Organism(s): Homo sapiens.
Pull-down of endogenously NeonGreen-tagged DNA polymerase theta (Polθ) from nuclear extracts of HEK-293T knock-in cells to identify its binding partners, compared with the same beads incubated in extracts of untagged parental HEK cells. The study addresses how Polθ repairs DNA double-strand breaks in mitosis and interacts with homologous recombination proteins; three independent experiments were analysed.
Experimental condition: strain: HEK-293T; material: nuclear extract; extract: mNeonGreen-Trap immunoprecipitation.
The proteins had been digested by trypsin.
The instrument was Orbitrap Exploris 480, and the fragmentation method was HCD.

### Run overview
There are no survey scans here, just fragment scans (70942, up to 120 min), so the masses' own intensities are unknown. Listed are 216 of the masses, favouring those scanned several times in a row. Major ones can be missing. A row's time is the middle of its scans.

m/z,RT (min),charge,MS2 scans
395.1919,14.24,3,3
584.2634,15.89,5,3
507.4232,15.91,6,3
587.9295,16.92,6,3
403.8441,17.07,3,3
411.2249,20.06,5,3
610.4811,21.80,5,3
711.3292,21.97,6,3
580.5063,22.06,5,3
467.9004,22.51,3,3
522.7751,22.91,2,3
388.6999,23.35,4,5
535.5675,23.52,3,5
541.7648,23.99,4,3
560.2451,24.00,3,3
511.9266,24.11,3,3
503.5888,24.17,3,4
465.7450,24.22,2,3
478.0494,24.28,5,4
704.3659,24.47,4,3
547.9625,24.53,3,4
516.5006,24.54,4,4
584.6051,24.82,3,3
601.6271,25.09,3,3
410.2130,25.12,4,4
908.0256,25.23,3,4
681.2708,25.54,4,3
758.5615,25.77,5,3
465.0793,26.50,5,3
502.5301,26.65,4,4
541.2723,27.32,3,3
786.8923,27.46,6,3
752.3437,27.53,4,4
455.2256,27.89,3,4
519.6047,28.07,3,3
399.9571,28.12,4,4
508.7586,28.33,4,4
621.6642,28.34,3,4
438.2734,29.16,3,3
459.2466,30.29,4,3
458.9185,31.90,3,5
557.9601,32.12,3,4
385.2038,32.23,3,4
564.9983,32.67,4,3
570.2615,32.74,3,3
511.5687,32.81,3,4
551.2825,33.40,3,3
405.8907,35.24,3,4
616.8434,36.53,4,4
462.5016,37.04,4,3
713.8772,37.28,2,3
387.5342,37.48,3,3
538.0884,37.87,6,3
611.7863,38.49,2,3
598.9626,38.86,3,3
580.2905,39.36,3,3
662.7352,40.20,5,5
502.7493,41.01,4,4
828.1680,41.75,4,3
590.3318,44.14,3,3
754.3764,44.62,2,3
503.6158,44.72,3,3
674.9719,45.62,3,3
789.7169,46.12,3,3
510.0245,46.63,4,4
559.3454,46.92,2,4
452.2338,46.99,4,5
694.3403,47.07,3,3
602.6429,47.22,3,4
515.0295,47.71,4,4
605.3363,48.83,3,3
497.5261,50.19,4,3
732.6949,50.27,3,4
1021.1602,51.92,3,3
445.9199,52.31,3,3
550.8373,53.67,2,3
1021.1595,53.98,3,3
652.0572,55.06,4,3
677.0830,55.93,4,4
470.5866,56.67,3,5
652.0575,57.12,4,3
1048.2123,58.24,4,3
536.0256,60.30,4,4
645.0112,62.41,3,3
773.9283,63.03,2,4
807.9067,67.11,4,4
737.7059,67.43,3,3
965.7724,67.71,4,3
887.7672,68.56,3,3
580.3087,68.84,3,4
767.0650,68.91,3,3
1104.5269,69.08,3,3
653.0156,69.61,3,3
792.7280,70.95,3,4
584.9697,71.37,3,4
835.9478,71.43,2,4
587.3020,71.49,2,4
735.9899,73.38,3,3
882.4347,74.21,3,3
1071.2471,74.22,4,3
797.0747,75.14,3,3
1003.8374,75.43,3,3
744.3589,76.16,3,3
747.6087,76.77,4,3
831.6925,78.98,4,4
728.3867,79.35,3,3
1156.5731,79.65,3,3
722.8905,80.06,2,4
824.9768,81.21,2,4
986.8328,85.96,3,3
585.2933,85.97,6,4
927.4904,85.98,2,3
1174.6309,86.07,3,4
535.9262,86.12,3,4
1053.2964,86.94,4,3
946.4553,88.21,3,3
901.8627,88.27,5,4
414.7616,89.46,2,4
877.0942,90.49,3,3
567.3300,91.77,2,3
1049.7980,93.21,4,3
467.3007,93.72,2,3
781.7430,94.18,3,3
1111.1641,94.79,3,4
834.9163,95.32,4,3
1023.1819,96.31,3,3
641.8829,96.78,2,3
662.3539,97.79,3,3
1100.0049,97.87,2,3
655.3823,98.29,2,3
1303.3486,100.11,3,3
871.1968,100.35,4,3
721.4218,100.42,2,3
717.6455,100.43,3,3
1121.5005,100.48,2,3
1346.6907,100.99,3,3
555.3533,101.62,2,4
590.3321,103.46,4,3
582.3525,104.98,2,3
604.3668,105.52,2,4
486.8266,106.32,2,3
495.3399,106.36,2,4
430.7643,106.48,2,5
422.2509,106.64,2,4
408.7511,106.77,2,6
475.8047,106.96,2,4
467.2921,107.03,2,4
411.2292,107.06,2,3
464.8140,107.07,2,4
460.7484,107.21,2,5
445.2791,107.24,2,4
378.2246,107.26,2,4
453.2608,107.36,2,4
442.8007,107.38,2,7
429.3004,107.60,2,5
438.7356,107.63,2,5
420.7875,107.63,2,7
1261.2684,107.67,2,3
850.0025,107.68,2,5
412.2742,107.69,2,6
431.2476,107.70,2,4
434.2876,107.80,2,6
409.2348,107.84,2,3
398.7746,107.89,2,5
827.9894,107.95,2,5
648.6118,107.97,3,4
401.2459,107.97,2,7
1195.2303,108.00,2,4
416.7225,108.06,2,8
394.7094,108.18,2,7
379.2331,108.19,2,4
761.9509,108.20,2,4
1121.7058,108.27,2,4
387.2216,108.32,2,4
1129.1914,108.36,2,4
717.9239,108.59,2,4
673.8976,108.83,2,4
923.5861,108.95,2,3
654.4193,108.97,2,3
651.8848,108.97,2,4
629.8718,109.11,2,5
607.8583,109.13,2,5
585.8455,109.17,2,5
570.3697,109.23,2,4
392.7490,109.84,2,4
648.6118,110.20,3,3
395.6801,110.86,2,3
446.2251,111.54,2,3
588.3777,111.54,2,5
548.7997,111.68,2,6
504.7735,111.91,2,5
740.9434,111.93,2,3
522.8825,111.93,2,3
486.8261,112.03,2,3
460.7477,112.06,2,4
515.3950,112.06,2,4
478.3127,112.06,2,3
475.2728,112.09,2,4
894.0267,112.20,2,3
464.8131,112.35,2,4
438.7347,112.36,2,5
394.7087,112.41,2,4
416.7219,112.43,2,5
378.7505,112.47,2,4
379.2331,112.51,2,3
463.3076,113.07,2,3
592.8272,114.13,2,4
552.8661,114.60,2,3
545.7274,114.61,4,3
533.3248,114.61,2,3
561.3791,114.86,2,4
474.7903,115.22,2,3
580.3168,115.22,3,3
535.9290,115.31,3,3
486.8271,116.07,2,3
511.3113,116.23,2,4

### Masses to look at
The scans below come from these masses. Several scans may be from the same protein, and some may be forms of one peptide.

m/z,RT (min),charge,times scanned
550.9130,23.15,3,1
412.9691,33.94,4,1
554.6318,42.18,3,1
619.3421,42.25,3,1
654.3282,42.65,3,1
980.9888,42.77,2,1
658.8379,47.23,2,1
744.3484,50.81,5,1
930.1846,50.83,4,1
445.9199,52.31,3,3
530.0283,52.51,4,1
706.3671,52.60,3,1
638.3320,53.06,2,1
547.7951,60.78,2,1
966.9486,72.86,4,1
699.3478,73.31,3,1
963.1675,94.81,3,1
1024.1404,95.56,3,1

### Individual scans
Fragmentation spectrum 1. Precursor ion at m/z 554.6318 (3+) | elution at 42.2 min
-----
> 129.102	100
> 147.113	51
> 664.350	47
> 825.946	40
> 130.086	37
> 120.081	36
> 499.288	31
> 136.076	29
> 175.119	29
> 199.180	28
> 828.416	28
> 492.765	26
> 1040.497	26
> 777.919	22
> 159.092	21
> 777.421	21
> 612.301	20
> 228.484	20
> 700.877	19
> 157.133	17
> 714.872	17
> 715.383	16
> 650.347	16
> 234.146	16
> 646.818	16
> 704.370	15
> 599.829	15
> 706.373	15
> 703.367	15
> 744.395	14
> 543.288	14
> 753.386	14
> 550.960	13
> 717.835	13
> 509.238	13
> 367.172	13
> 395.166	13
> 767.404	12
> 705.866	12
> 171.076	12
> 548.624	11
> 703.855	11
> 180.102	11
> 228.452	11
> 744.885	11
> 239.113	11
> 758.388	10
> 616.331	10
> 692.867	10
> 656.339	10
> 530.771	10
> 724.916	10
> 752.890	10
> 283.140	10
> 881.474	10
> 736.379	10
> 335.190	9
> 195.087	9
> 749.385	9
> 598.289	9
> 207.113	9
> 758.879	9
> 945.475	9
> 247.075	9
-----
Top candidate: RGDALSRLDTLETSK
Certainty: almost certain
Protein: E3 ubiquitin-protein ligase TRIM13 (TRIM13, O60858)
Ion assignments:
y1-H2O	129.102
y1-NH3	130.086
y1	147.113
y3-H2O++	159.092
y2	234.146
y3	335.190
b9++	492.765
b10++	543.288
precursor-H2O+++	548.624
b11++	599.829
b12++	664.350
b13-H2O++	705.866
b13-H2O++ M+1	706.373
b13++	714.872
y14-H2O++	744.395
y14-NH3++	744.885
b14-H2O++	749.385
y14++	753.386
b14++	758.388

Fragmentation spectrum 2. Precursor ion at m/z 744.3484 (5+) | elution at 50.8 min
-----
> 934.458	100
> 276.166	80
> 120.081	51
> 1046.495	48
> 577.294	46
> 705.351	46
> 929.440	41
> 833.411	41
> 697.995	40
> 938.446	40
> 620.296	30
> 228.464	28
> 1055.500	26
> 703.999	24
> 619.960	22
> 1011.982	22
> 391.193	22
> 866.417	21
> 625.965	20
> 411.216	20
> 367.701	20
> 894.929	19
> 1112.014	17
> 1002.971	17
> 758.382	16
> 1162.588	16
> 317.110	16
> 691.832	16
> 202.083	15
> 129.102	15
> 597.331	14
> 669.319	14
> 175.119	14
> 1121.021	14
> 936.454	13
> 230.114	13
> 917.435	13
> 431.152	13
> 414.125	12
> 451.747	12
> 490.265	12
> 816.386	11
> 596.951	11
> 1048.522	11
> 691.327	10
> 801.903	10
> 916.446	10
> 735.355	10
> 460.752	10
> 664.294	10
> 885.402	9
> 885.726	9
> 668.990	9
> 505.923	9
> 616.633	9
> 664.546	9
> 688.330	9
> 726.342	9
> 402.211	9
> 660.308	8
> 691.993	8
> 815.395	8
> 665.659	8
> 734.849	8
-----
Top candidate: RIPTEHSVLESHESEGSFSMNSNDITQQSVDTR
Certainty: almost certain
Protein: Zinc finger and SCAN domain-containing protein 30 (ZSCAN30, Q86W11)
Ion assignments:
F immonium	120.081
y1	175.119
int(NS)	202.083
int(TQ)	230.114
y2	276.166
int(SND)	317.110
b6++	367.701
y3	391.193
b7-H2O++	402.211
b7++	411.216
int(NSND)	431.152
b8-H2O++	451.747
b8++	460.752
y4	490.265
b13+++	505.923
y5	577.294
b16+++	596.951
b5	597.331
b17+++	625.965
y6-NH3	688.330
b19+++	703.999
y6	705.351
b13++	758.382
b14++	801.903
y7-H2O	815.395
y7-NH3	816.386
y7	833.411
b15++	866.417
b16++	894.929
y8-H2O	916.446
y8-NH3	917.435
b17-H2O++	929.440
y8	934.458
b17++	938.446
b18-H2O++	1002.971
b18++	1011.982
b19-H2O++	1046.495
b19++	1055.500
b20-H2O++	1112.014
b20++	1121.021

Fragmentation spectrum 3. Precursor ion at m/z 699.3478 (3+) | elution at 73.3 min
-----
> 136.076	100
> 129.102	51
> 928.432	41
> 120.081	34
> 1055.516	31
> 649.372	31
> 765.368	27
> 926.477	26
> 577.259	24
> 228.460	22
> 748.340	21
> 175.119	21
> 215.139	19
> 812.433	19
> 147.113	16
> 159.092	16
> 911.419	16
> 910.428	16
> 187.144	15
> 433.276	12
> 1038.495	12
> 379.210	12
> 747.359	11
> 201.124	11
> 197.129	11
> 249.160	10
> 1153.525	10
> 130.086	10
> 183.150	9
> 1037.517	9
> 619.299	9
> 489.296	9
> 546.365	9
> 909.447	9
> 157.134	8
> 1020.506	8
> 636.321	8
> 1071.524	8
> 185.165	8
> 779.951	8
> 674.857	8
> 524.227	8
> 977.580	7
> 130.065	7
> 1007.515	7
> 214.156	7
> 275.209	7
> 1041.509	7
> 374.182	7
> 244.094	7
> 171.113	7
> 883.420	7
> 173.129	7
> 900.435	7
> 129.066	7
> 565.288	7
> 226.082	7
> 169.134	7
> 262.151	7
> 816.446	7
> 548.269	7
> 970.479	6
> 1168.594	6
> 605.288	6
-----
Top candidate: QLHWAEYIENYCLGTKK
Certainty: almost certain
Protein: Fatty acyl-CoA reductase 1 (FAR1, Q8WVX9)
Ion assignments:
y1-H2O	129.102
y1-NH3	130.086
Y immonium	136.076
y1	147.113
W immonium	159.092
int(LG)	171.113
a2	214.156
int(EN-H2O)	226.082
int(EN)	244.094
y2	275.209
b6-H2O++	374.182
b3	379.210
y4	433.276
int(HWAE)	524.227
y5	546.365
b4-NH3	548.269
b4	565.288
b5-NH3	619.299
b5	636.321
y6	649.372
b6-H2O	747.359
b6-NH3	748.340
b6	765.368
y7	812.433
a7	900.435
y8-NH3	909.447
b7-H2O	910.428
b15++	911.419
y8	926.477
b7	928.432
y9-H2O	1037.517
y9-NH3	1038.495
b8	1041.509
y9	1055.516
b9-NH3	1153.525
y10	1168.594

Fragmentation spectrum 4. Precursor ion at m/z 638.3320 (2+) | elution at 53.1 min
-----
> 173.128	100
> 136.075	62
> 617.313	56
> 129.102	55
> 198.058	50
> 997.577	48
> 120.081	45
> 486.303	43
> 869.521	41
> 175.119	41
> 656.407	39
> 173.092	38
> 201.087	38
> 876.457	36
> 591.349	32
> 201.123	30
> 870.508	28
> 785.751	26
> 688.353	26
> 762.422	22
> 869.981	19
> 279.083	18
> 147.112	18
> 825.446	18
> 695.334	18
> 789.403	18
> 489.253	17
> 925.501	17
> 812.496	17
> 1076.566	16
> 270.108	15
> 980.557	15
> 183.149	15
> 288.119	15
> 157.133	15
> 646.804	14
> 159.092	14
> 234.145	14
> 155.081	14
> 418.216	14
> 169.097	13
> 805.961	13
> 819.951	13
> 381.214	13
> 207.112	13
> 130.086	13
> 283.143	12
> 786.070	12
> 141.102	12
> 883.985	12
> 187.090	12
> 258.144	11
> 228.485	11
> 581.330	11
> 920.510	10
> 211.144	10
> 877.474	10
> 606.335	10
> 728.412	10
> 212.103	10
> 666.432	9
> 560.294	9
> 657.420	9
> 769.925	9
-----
Top candidate: M[Oxidation]MQGGVGIPTIR
Certainty: about even
Alternatives: MM[Oxidation]QGGVGIPTIR (about even)
Positional isomers that this scan does not fully resolve.
Protein: Casein kinase I isoform delta (CSNK1D, P48730)
Ion assignments for the first candidate:
y1	175.119
b2	279.083
y4	486.303
precursor-CH4SO++	606.335
y6	656.407
y8	812.496
y9	869.521
y10-NH3	980.557
y10	997.577

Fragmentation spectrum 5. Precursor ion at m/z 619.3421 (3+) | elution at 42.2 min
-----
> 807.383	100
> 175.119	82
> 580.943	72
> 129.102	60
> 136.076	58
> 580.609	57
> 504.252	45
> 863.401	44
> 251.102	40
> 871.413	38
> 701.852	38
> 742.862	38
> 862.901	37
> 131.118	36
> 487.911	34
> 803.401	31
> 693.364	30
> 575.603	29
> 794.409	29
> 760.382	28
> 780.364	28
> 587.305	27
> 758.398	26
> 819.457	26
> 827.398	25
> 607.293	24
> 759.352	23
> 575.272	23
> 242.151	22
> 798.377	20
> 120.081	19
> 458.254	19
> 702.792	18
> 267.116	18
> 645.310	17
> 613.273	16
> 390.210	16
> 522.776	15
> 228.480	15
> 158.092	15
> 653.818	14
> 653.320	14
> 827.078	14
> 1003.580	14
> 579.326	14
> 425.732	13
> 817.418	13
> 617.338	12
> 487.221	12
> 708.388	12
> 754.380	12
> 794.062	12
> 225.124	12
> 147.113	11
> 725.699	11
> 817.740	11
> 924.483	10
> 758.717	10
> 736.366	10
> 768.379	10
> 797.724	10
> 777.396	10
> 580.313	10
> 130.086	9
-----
Top candidate: KNPTPESVAIGELKGTSK
Certainty: highly likely
Protein: Rho GTPase-activating protein 19 (ARHGAP19, Q14CB8)
Ion assignments:
y1-H2O	129.102
y1-NH3	130.086
y1	147.113
y9-NH3++	458.254
y14++	708.388
b7-H2O	736.366
b7	754.380
y8	819.457
b9	924.483
y10	1003.580

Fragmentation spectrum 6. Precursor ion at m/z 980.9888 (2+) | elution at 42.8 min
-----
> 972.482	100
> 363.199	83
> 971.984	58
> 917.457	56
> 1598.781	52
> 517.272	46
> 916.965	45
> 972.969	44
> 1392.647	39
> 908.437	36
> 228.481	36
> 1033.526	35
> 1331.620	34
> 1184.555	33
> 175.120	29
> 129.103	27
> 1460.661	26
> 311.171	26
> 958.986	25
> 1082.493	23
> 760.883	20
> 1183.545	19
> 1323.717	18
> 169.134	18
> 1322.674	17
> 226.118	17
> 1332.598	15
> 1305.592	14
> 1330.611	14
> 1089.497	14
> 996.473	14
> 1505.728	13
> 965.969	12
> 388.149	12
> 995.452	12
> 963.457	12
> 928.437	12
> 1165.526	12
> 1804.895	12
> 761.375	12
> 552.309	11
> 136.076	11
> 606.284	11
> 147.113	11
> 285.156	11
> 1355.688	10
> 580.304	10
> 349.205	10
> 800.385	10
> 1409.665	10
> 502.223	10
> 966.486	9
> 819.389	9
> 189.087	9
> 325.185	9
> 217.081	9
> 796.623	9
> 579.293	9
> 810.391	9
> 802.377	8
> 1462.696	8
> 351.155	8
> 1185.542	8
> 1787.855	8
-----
Top candidate: GAPVNISSSDLTGRQDTSR
Certainty: highly likely
Protein: Casein kinase I isoform delta (CSNK1D, P48730)
Ion assignments:
y1	175.120
int(TS)	189.087
b3	226.118
int(PVN)	311.171
b4	325.185
y3	363.199
y9++	517.272
b6	552.309
y5	606.284
y7-NH3	802.377
y15-NH3++	810.391
y17-NH3++	908.437
y17++	916.965
b10	928.437
precursor-H2O++	971.984
precursor-NH3++	972.482
y9	1033.526
y12-NH3	1305.592
b14	1355.688
y13-NH3	1392.647
y13	1409.665
y14-NH3	1505.728
b16	1598.781
Probable second peptide in the scan: SENGLEFTSSGSANTETTK, 2+, precursor 980.44. Ions: y1 147.113, b2 217.081, b4 388.149, y11 1082.493, y12 1183.545, y13 1330.611

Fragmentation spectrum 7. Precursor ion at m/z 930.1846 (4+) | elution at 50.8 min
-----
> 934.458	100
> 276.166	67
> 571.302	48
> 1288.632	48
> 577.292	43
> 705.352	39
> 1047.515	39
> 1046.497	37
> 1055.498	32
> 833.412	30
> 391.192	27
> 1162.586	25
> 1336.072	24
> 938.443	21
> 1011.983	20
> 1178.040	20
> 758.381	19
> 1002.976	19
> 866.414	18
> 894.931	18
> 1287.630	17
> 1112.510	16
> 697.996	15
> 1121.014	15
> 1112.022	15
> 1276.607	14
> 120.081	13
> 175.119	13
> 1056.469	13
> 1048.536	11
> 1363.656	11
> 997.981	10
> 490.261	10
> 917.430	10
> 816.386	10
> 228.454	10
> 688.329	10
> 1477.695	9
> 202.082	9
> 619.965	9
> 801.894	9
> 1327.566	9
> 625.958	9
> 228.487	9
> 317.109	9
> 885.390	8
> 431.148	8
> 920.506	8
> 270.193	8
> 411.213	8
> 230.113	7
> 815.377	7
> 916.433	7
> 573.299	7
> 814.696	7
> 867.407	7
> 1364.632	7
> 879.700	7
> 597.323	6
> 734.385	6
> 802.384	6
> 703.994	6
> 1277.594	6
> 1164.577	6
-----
Same neutral mass as scan 2, at another charge and at about the same time. The peaks in common include that scan's y1, y2, y3, y4, y5, y6, y7 and y8.
Top candidate: RIPTEHSVLESHESEGSFSMNSNDITQQSVDTR
Certainty: almost certain
Protein: Zinc finger and SCAN domain-containing protein 30 (ZSCAN30, Q86W11)
Ion assignments:
F immonium	120.081
y1	175.119
int(NS)	202.082
int(TQ)	230.113
b2	270.193
y2	276.166
int(SND)	317.109
y3	391.192
b7++	411.213
y4	490.261
b10-NH3++	573.299
y5	577.292
b17+++	625.958
y6-NH3	688.329
b19+++	703.994
y6	705.352
b6	734.385
b13++	758.381
b14++	801.894
b22+++	814.696
y7-NH3	816.386
y7	833.412
b15++	866.414
b16++	894.931
y8-H2O	916.433
y8-NH3	917.430
b8	920.506
y8	934.458
b17++	938.443
b18-H2O++	1002.976
b18++	1011.983
b19-H2O++	1046.497
b19++	1055.498
b20-H2O++	1112.022
b20-NH3++	1112.510
b20++	1121.014
y10	1162.586
b21++	1178.040
y11	1276.607
b24-NH3++	1327.566
b24++	1336.072
y12	1363.656
y13	1477.695

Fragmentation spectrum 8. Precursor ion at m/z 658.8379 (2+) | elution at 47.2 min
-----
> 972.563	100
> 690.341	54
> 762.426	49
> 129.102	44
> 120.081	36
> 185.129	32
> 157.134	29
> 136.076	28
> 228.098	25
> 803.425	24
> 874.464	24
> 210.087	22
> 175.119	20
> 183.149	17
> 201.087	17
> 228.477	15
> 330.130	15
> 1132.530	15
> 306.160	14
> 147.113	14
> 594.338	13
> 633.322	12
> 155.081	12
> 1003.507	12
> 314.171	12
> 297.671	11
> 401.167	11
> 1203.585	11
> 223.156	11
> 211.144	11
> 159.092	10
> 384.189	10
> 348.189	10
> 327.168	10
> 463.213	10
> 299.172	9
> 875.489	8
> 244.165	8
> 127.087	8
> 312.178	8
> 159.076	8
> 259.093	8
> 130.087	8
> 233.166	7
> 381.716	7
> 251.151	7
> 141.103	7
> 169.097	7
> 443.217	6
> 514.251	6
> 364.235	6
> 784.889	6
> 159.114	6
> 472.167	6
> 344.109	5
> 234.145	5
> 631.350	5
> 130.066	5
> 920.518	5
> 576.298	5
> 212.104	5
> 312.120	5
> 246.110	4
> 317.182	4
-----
Top candidate: IAEEALGGLDNSK
Certainty: almost certain
Protein: Zinc finger and SCAN domain-containing protein 30 (ZSCAN30, Q86W11)
Ion assignments:
y1-H2O	129.102
y1-NH3	130.087
y1	147.113
a2	157.134
b2	185.129
y2	234.145
int(ALGG)	299.172
int(AEE-H2O)	312.120
b3	314.171
int(AEE)	330.130
y3	348.189
int(AEEA)	401.167
b4	443.217
y4	463.213
b5	514.251
y5	576.298
y6	633.322
y7	690.341
y8	803.425
y9	874.464
y10	1003.507
y12	1203.585

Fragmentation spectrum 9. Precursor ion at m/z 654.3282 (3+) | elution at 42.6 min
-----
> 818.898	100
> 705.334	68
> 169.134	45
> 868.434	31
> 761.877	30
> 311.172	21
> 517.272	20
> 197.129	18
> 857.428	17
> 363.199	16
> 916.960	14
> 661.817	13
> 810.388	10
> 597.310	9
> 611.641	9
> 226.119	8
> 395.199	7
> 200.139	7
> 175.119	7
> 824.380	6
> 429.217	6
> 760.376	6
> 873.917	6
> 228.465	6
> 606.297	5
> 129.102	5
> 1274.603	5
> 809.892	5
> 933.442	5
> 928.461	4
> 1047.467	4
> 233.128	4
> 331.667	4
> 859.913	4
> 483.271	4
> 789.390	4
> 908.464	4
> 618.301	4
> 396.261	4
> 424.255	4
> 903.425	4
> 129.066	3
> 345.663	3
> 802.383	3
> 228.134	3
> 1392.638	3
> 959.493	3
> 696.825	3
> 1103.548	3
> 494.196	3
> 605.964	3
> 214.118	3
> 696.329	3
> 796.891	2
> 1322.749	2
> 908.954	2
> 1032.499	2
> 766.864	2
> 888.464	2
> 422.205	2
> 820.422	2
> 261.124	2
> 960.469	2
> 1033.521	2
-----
Same neutral mass as scan 6, in a different charge state and at about the same time. The peaks in common include that scan's b3, y1, y3, y9++ and y17++.
Top candidate: GAPVNISSSDLTGRQDTSR
Certainty: almost certain
Protein: Casein kinase I isoform delta (CSNK1D, P48730)
Ion assignments:
b2	129.066
int(PV-CO)	169.134
y1	175.119
int(PV)	197.129
int(NI-CO)	200.139
int(VN)	214.118
b3	226.119
int(NI)	228.134
int(PVN)	311.172
y3	363.199
b5-NH3	422.205
int(PVNI)	424.255
y9++	517.272
y17+++	611.641
y11++	618.301
y12++	661.817
y13-H2O++	696.329
y13-NH3++	696.825
y13++	705.334
y14++	761.877
y7-NH3	802.383
y15-H2O++	809.892
y15-NH3++	810.388
y15++	818.898
y16-NH3++	859.913
y16++	868.434
y8-NH3	903.425
y17++	916.960
y13-NH3	1392.638

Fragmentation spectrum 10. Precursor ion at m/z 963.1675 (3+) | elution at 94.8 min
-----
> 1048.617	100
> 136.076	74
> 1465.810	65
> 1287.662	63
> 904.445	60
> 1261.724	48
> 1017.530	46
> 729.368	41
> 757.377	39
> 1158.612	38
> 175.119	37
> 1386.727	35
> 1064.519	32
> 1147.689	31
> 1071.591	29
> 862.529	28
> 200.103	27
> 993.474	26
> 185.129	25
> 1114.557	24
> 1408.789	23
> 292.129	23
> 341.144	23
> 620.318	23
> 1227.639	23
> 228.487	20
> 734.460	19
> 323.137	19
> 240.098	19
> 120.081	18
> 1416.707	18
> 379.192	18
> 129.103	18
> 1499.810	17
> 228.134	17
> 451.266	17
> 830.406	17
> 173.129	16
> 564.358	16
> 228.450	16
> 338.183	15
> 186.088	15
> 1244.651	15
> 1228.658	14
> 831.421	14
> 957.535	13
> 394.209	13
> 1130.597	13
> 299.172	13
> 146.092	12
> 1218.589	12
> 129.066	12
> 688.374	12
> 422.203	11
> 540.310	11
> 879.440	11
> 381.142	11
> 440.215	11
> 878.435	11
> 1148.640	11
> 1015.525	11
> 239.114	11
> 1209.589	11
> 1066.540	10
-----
Top candidate: LALSEEDKEVIIDSTNIIFHCAATVR
Certainty: highly likely
Protein: Fatty acyl-CoA reductase 1 (FAR1, Q8WVX9)
Ion assignments:
F immonium	120.081
y1	175.119
b2	185.129
y7++	379.192
y6	620.318
y7	757.377
b16++	879.440
y8	904.445
y9	1017.530
b10	1114.557
y10	1130.597
b11	1227.639
y11	1244.651
Probable second peptide in the scan: GLYQGFNVSVQGIIIYR, 2+, precursor 964.03. Ions: y2 338.183, y3 451.266, y6 734.460, y9 1048.617, y10 1147.689, y11 1261.724, y12 1408.789, y13 1465.810

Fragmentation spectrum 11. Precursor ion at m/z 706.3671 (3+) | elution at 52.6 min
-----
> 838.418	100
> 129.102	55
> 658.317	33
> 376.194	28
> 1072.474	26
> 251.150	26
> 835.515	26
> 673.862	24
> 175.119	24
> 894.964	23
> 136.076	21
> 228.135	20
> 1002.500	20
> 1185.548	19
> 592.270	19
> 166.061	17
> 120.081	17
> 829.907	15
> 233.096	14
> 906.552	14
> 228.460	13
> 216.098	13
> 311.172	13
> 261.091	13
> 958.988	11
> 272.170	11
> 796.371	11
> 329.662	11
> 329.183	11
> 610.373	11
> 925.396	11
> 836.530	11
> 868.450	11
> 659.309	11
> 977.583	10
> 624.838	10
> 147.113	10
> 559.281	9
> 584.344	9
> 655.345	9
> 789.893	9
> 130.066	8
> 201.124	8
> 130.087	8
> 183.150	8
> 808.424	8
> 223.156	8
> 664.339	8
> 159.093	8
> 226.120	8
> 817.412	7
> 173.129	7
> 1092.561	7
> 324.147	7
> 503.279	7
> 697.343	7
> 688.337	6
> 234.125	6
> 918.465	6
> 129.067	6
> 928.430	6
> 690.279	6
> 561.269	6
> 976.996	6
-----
Top candidate: ISQLPSQDRHFSLATFNR
Certainty: almost certain
Protein: Zinc finger and SCAN domain-containing protein 30 (ZSCAN30, Q86W11)
Ion assignments:
F immonium	120.081
a2	173.129
y1	175.119
b2	201.124
b3-H2O	311.172
b3	329.183
y10++	624.838
b11++	655.345
y13++	789.893
y7	808.424
y14-NH3++	829.907
y14++	838.418
y15++	894.964
y16++	958.988
y17++	1002.500
y9	1092.561
Probable second peptide in the scan: IHIGENPYKNADGLIAHAAPKPPQLR, 4+, precursor 705.89. Ions: b2 251.150, y5 610.373, b6 664.339, y7 835.515, y8 906.552

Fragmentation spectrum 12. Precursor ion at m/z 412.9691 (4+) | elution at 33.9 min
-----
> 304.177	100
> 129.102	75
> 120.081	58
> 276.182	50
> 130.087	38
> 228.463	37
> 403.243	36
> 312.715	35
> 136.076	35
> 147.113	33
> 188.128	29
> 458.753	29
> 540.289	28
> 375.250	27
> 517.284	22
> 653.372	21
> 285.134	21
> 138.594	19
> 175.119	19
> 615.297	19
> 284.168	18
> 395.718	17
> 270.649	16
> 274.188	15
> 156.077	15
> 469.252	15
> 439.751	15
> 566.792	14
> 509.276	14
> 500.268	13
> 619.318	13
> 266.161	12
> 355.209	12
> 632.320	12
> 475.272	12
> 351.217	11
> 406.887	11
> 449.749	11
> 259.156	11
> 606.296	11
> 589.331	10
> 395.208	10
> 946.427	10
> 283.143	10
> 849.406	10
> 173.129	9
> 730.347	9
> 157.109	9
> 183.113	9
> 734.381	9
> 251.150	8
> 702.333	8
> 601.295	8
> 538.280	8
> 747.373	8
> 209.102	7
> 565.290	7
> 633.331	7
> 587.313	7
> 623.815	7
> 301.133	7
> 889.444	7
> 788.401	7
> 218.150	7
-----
Top candidate: RFVNDTLRSEFHK
Certainty: almost certain
Protein: Spliceosome-associated protein CWC15 homolog (CWC15, Q9P013)
Ion assignments:
F immonium	120.081
y1-H2O	129.102
y1-NH3	130.087
y1	147.113
y2-H2O	266.161
a2	276.182
y2	284.168
int(FH)	285.134
b2	304.177
a3	375.250
b3	403.243
b10+++	406.887
y7-H2O++	449.749
y7++	458.753
b4-NH3	500.268
y8++	509.276
b4	517.284
y9++	566.792
b10-NH3++	601.295
b5-NH3	615.297
y10++	623.815
b5	632.320

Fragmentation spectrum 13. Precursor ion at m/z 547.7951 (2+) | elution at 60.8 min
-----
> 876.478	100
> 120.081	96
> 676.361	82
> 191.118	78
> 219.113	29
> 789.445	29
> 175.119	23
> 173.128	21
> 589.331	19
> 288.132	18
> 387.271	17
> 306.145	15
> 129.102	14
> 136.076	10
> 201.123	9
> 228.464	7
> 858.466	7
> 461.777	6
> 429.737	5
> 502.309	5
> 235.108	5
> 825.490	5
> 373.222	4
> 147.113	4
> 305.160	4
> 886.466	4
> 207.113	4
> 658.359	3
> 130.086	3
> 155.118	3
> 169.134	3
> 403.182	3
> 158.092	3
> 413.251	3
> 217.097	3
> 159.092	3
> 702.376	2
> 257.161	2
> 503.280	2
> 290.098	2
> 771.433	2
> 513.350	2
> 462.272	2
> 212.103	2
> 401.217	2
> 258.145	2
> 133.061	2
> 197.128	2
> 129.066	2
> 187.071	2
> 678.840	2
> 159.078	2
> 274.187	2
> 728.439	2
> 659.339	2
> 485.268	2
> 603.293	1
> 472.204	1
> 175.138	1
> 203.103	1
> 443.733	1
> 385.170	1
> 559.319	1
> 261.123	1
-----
Top candidate: AFSLSSDLVR
Certainty: almost certain
Protein: Zinc finger and SCAN domain-containing protein 30 (ZSCAN30, Q86W11)
Ion assignments:
F immonium	120.081
y1-NH3	158.092
int(SL-CO)	173.128
y1	175.119
a2	191.118
int(SL)	201.123
int(FS-CO)	207.113
int(FS-H2O)	217.097
b2	219.113
int(FS)	235.108
y2-NH3	257.161
y2	274.187
b3-H2O	288.132
int(SSD)	290.098
b3	306.145
y3	387.271
b4-H2O	401.217
int(LSSD)	403.182
y8-H2O++	429.737
y4-NH3	485.268
y5	589.331
y6-NH3	659.339
y6	676.361
y7-H2O	771.433
y7	789.445
y8-H2O	858.466
y8	876.478

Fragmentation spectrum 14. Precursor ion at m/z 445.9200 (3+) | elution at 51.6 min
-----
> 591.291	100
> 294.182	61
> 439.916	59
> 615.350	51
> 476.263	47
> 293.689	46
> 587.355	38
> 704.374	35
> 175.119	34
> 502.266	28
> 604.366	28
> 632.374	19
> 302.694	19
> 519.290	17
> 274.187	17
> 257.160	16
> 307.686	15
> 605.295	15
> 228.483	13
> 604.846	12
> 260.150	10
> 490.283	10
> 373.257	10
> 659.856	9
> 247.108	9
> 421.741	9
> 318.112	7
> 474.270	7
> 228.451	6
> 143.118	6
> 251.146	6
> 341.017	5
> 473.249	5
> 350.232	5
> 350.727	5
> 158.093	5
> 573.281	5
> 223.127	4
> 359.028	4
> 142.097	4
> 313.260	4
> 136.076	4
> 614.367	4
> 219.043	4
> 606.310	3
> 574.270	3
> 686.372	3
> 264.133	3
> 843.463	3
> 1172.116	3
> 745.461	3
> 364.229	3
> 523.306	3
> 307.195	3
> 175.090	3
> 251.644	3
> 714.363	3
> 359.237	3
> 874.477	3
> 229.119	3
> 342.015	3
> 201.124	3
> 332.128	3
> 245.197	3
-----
Top candidate: LIGGKYMGELVR
Certainty: about even
Protein: Hexokinase-4 (GCK, P35557), if the peptide is right
Ion assignments:
Y immonium	136.076
y1-NH3	158.093
y1	175.119
y2-NH3	257.160
y2	274.187
b6-H2O++	307.686
int(MGE)	318.112
precursor-H2O+++	439.916
b6-H2O	614.367
b6-NH3	615.350
b6	632.374
y6-H2O	686.372
y6	704.374

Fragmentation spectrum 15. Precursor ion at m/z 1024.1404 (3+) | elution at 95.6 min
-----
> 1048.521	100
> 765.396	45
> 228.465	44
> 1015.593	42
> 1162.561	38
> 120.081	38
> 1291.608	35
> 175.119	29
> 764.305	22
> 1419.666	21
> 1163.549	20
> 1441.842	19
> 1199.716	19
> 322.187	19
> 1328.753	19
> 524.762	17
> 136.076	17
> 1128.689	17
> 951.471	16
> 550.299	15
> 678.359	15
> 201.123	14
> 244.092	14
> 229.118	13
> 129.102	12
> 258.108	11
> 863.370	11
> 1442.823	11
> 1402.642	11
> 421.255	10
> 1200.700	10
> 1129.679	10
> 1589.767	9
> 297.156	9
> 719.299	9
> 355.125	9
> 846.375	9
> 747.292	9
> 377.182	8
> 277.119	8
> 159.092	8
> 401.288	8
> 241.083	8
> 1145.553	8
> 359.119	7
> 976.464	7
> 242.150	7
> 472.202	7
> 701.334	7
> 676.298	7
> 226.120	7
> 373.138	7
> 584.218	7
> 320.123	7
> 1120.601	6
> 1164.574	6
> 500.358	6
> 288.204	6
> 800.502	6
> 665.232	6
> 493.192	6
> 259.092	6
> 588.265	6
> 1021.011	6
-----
Top candidate: VEEENYVLDQDFGLQENPWSQEVFR
Certainty: almost certain
Protein: Zinc finger and SCAN domain-containing protein 30 (ZSCAN30, Q86W11)
Ion assignments:
F immonium	120.081
Y immonium	136.076
W immonium	159.092
y1	175.119
a2	201.123
b2	229.118
int(EE-H2O)	241.083
int(LQ)	242.150
int(EN)	244.092
int(QE)	258.108
int(EE)	259.092
int(DFG)	320.123
y2	322.187
int(EEN-H2O)	355.125
int(DQD)	359.119
int(EEN)	373.138
int(NYV)	377.182
y3	421.255
int(LDQD)	472.202
y8++	524.762
y4	550.299
b5-NH3	584.218
y5	678.359
y11-H2O++	701.334
b6-NH3	747.292
b6	764.305
y6	765.396
b7	863.370
y7	951.471
b8	976.464
y8	1048.521
y9-NH3	1145.553
y9	1162.561
y10	1291.608
y11-NH3	1402.642
y11	1419.666
y13	1589.767

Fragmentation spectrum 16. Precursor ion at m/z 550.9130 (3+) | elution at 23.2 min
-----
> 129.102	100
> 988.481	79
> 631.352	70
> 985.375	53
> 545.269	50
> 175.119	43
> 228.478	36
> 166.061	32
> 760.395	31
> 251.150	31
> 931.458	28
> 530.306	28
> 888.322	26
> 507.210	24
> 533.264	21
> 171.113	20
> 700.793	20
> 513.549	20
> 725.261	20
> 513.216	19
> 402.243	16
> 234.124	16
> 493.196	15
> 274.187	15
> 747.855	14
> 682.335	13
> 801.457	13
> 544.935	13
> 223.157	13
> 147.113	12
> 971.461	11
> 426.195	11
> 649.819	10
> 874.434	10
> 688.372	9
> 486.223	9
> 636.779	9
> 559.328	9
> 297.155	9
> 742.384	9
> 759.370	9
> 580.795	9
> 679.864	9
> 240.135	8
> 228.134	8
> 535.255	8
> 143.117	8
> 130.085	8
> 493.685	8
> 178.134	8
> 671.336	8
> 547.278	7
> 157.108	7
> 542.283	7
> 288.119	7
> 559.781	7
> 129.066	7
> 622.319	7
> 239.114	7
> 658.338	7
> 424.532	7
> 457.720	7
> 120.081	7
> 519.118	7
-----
Top candidate: IHTGEKPYECGECGK
Certainty: highly likely
Protein: Zinc finger and SCAN domain-containing protein 30 (ZSCAN30, Q86W11) (or a close relative)
Ion assignments:
y1-H2O	129.102
y1-NH3	130.085
y1	147.113
a2	223.157
b2	251.150
y9++	493.196
y14+++	513.216
y14+++ M+1	513.549
y13++	700.793
y7	725.261
y8	888.322
y9	985.375

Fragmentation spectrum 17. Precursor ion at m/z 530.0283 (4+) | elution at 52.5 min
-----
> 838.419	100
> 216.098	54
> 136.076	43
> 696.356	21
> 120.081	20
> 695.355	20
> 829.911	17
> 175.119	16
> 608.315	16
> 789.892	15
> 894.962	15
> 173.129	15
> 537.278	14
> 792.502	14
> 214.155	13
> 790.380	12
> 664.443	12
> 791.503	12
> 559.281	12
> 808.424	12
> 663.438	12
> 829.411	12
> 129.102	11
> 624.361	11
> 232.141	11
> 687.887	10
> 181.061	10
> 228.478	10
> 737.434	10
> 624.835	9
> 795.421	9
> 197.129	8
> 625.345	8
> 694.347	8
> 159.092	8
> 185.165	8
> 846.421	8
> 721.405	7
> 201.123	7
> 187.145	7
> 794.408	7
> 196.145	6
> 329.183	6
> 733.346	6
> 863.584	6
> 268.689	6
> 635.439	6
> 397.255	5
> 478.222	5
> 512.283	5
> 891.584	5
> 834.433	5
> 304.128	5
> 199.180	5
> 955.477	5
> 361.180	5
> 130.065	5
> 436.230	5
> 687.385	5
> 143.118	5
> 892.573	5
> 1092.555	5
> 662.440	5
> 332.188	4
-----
The same neutral mass as scan 11, at another charge and at about the same time. The peaks in common include that scan's b3, y1, y7, y9, y10++, y13++, y14++ and y15++.
Top candidate: ISQLPSQDRHFSLATFNR
Certainty: almost certain
Protein: Zinc finger and SCAN domain-containing protein 30 (ZSCAN30, Q86W11)
Ion assignments:
F immonium	120.081
a2	173.129
y1	175.119
b2	201.123
b3	329.183
y3	436.230
y4	537.278
y14+++	559.281
y5	608.315
y10++	624.835
y6	721.405
y13++	789.892
y7	808.424
y14-H2O++	829.411
y14-NH3++	829.911
y14++	838.419
y15++	894.962
y9	1092.555

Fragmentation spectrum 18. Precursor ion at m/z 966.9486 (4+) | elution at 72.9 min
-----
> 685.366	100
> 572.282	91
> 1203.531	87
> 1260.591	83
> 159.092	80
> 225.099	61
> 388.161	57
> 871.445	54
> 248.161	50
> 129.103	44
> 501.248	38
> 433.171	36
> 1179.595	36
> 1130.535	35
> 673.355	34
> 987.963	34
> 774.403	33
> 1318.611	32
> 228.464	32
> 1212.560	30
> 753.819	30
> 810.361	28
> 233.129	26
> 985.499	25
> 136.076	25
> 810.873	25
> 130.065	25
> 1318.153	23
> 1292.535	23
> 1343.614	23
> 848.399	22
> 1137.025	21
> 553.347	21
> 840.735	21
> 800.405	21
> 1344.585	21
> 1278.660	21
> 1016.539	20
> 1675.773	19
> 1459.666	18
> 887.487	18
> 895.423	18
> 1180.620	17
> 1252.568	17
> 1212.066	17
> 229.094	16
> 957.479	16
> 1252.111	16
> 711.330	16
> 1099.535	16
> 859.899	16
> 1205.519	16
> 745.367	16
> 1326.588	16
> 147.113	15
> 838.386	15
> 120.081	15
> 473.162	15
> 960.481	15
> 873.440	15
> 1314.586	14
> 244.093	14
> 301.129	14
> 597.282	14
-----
Top candidate: AMVFLEYFTSNSWVWNTENVNMLMNQLNPEDK
Certainty: about even
Protein: Fatty acyl-CoA reductase 1 (FAR1, Q8WVX9), if the peptide is right
Ion assignments:
F immonium	120.081
y1-H2O	129.103
Y immonium	136.076
y1	147.113
W immonium	159.092
y8	957.479
b14	1675.773

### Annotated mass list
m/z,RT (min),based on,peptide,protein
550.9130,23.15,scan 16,IHTGEKPYECGECGK,ZSCAN30 (or a close relative)
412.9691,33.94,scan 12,RFVNDTLRSEFHK,CWC15
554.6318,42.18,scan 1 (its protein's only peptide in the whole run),RGDALSRLDTLETSK,TRIM13 (rests on one peptide)
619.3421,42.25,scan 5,KNPTPESVAIGELKGTSK,ARHGAP19
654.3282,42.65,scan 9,GAPVNISSSDLTGRQDTSR,CSNK1D
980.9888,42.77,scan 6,GAPVNISSSDLTGRQDTSR,CSNK1D
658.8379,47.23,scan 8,IAEEALGGLDNSK,ZSCAN30
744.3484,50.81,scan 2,RIPTEHSVLESHESEGSFSMNSNDITQQSVDTR,ZSCAN30
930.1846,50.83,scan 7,RIPTEHSVLESHESEGSFSMNSNDITQQSVDTR,ZSCAN30
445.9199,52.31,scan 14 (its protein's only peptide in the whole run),LIGGKYMGELVR (only a guess),"GCK, if the peptide is right (rests on one peptide)"
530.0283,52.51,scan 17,ISQLPSQDRHFSLATFNR,ZSCAN30
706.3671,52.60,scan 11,ISQLPSQDRHFSLATFNR,ZSCAN30
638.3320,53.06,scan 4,M[Oxidation]MQGGVGIPTIR (site uncertain),CSNK1D
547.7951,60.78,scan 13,AFSLSSDLVR,ZSCAN30
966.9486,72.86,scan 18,AMVFLEYFTSNSWVWNTENVNMLMNQLNPEDK (uncertain),"FAR1, if the peptide is right"
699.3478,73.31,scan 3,QLHWAEYIENYCLGTKK,FAR1
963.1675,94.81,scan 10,LALSEEDKEVIIDSTNIIFHCAATVR,FAR1
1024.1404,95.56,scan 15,VEEENYVLDQDFGLQENPWSQEVFR,ZSCAN30

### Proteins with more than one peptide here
- Scans 2, 7, 8, 11, 13, 15, 16 and 17: 6 peptides of Zinc finger and SCAN domain-containing protein 30 (ZSCAN30, Q86W11). These scans cover residues 24-48, 224-236, 247-297, 337-346 and 378-392 of its 494 residues. 1 of the peptides could also come from a close relative.
- Scans 3 and 10: 2 peptides of Fatty acyl-CoA reductase 1 (FAR1, Q8WVX9). These scans cover residues 91-116 and 427-443 of its 515 residues. Scan 18 may belong here too.
- Scans 4, 6 and 9: 2 peptides of Casein kinase I isoform delta (CSNK1D, P48730). These scans cover residues 58-69 and 376-394 of its 415 residues.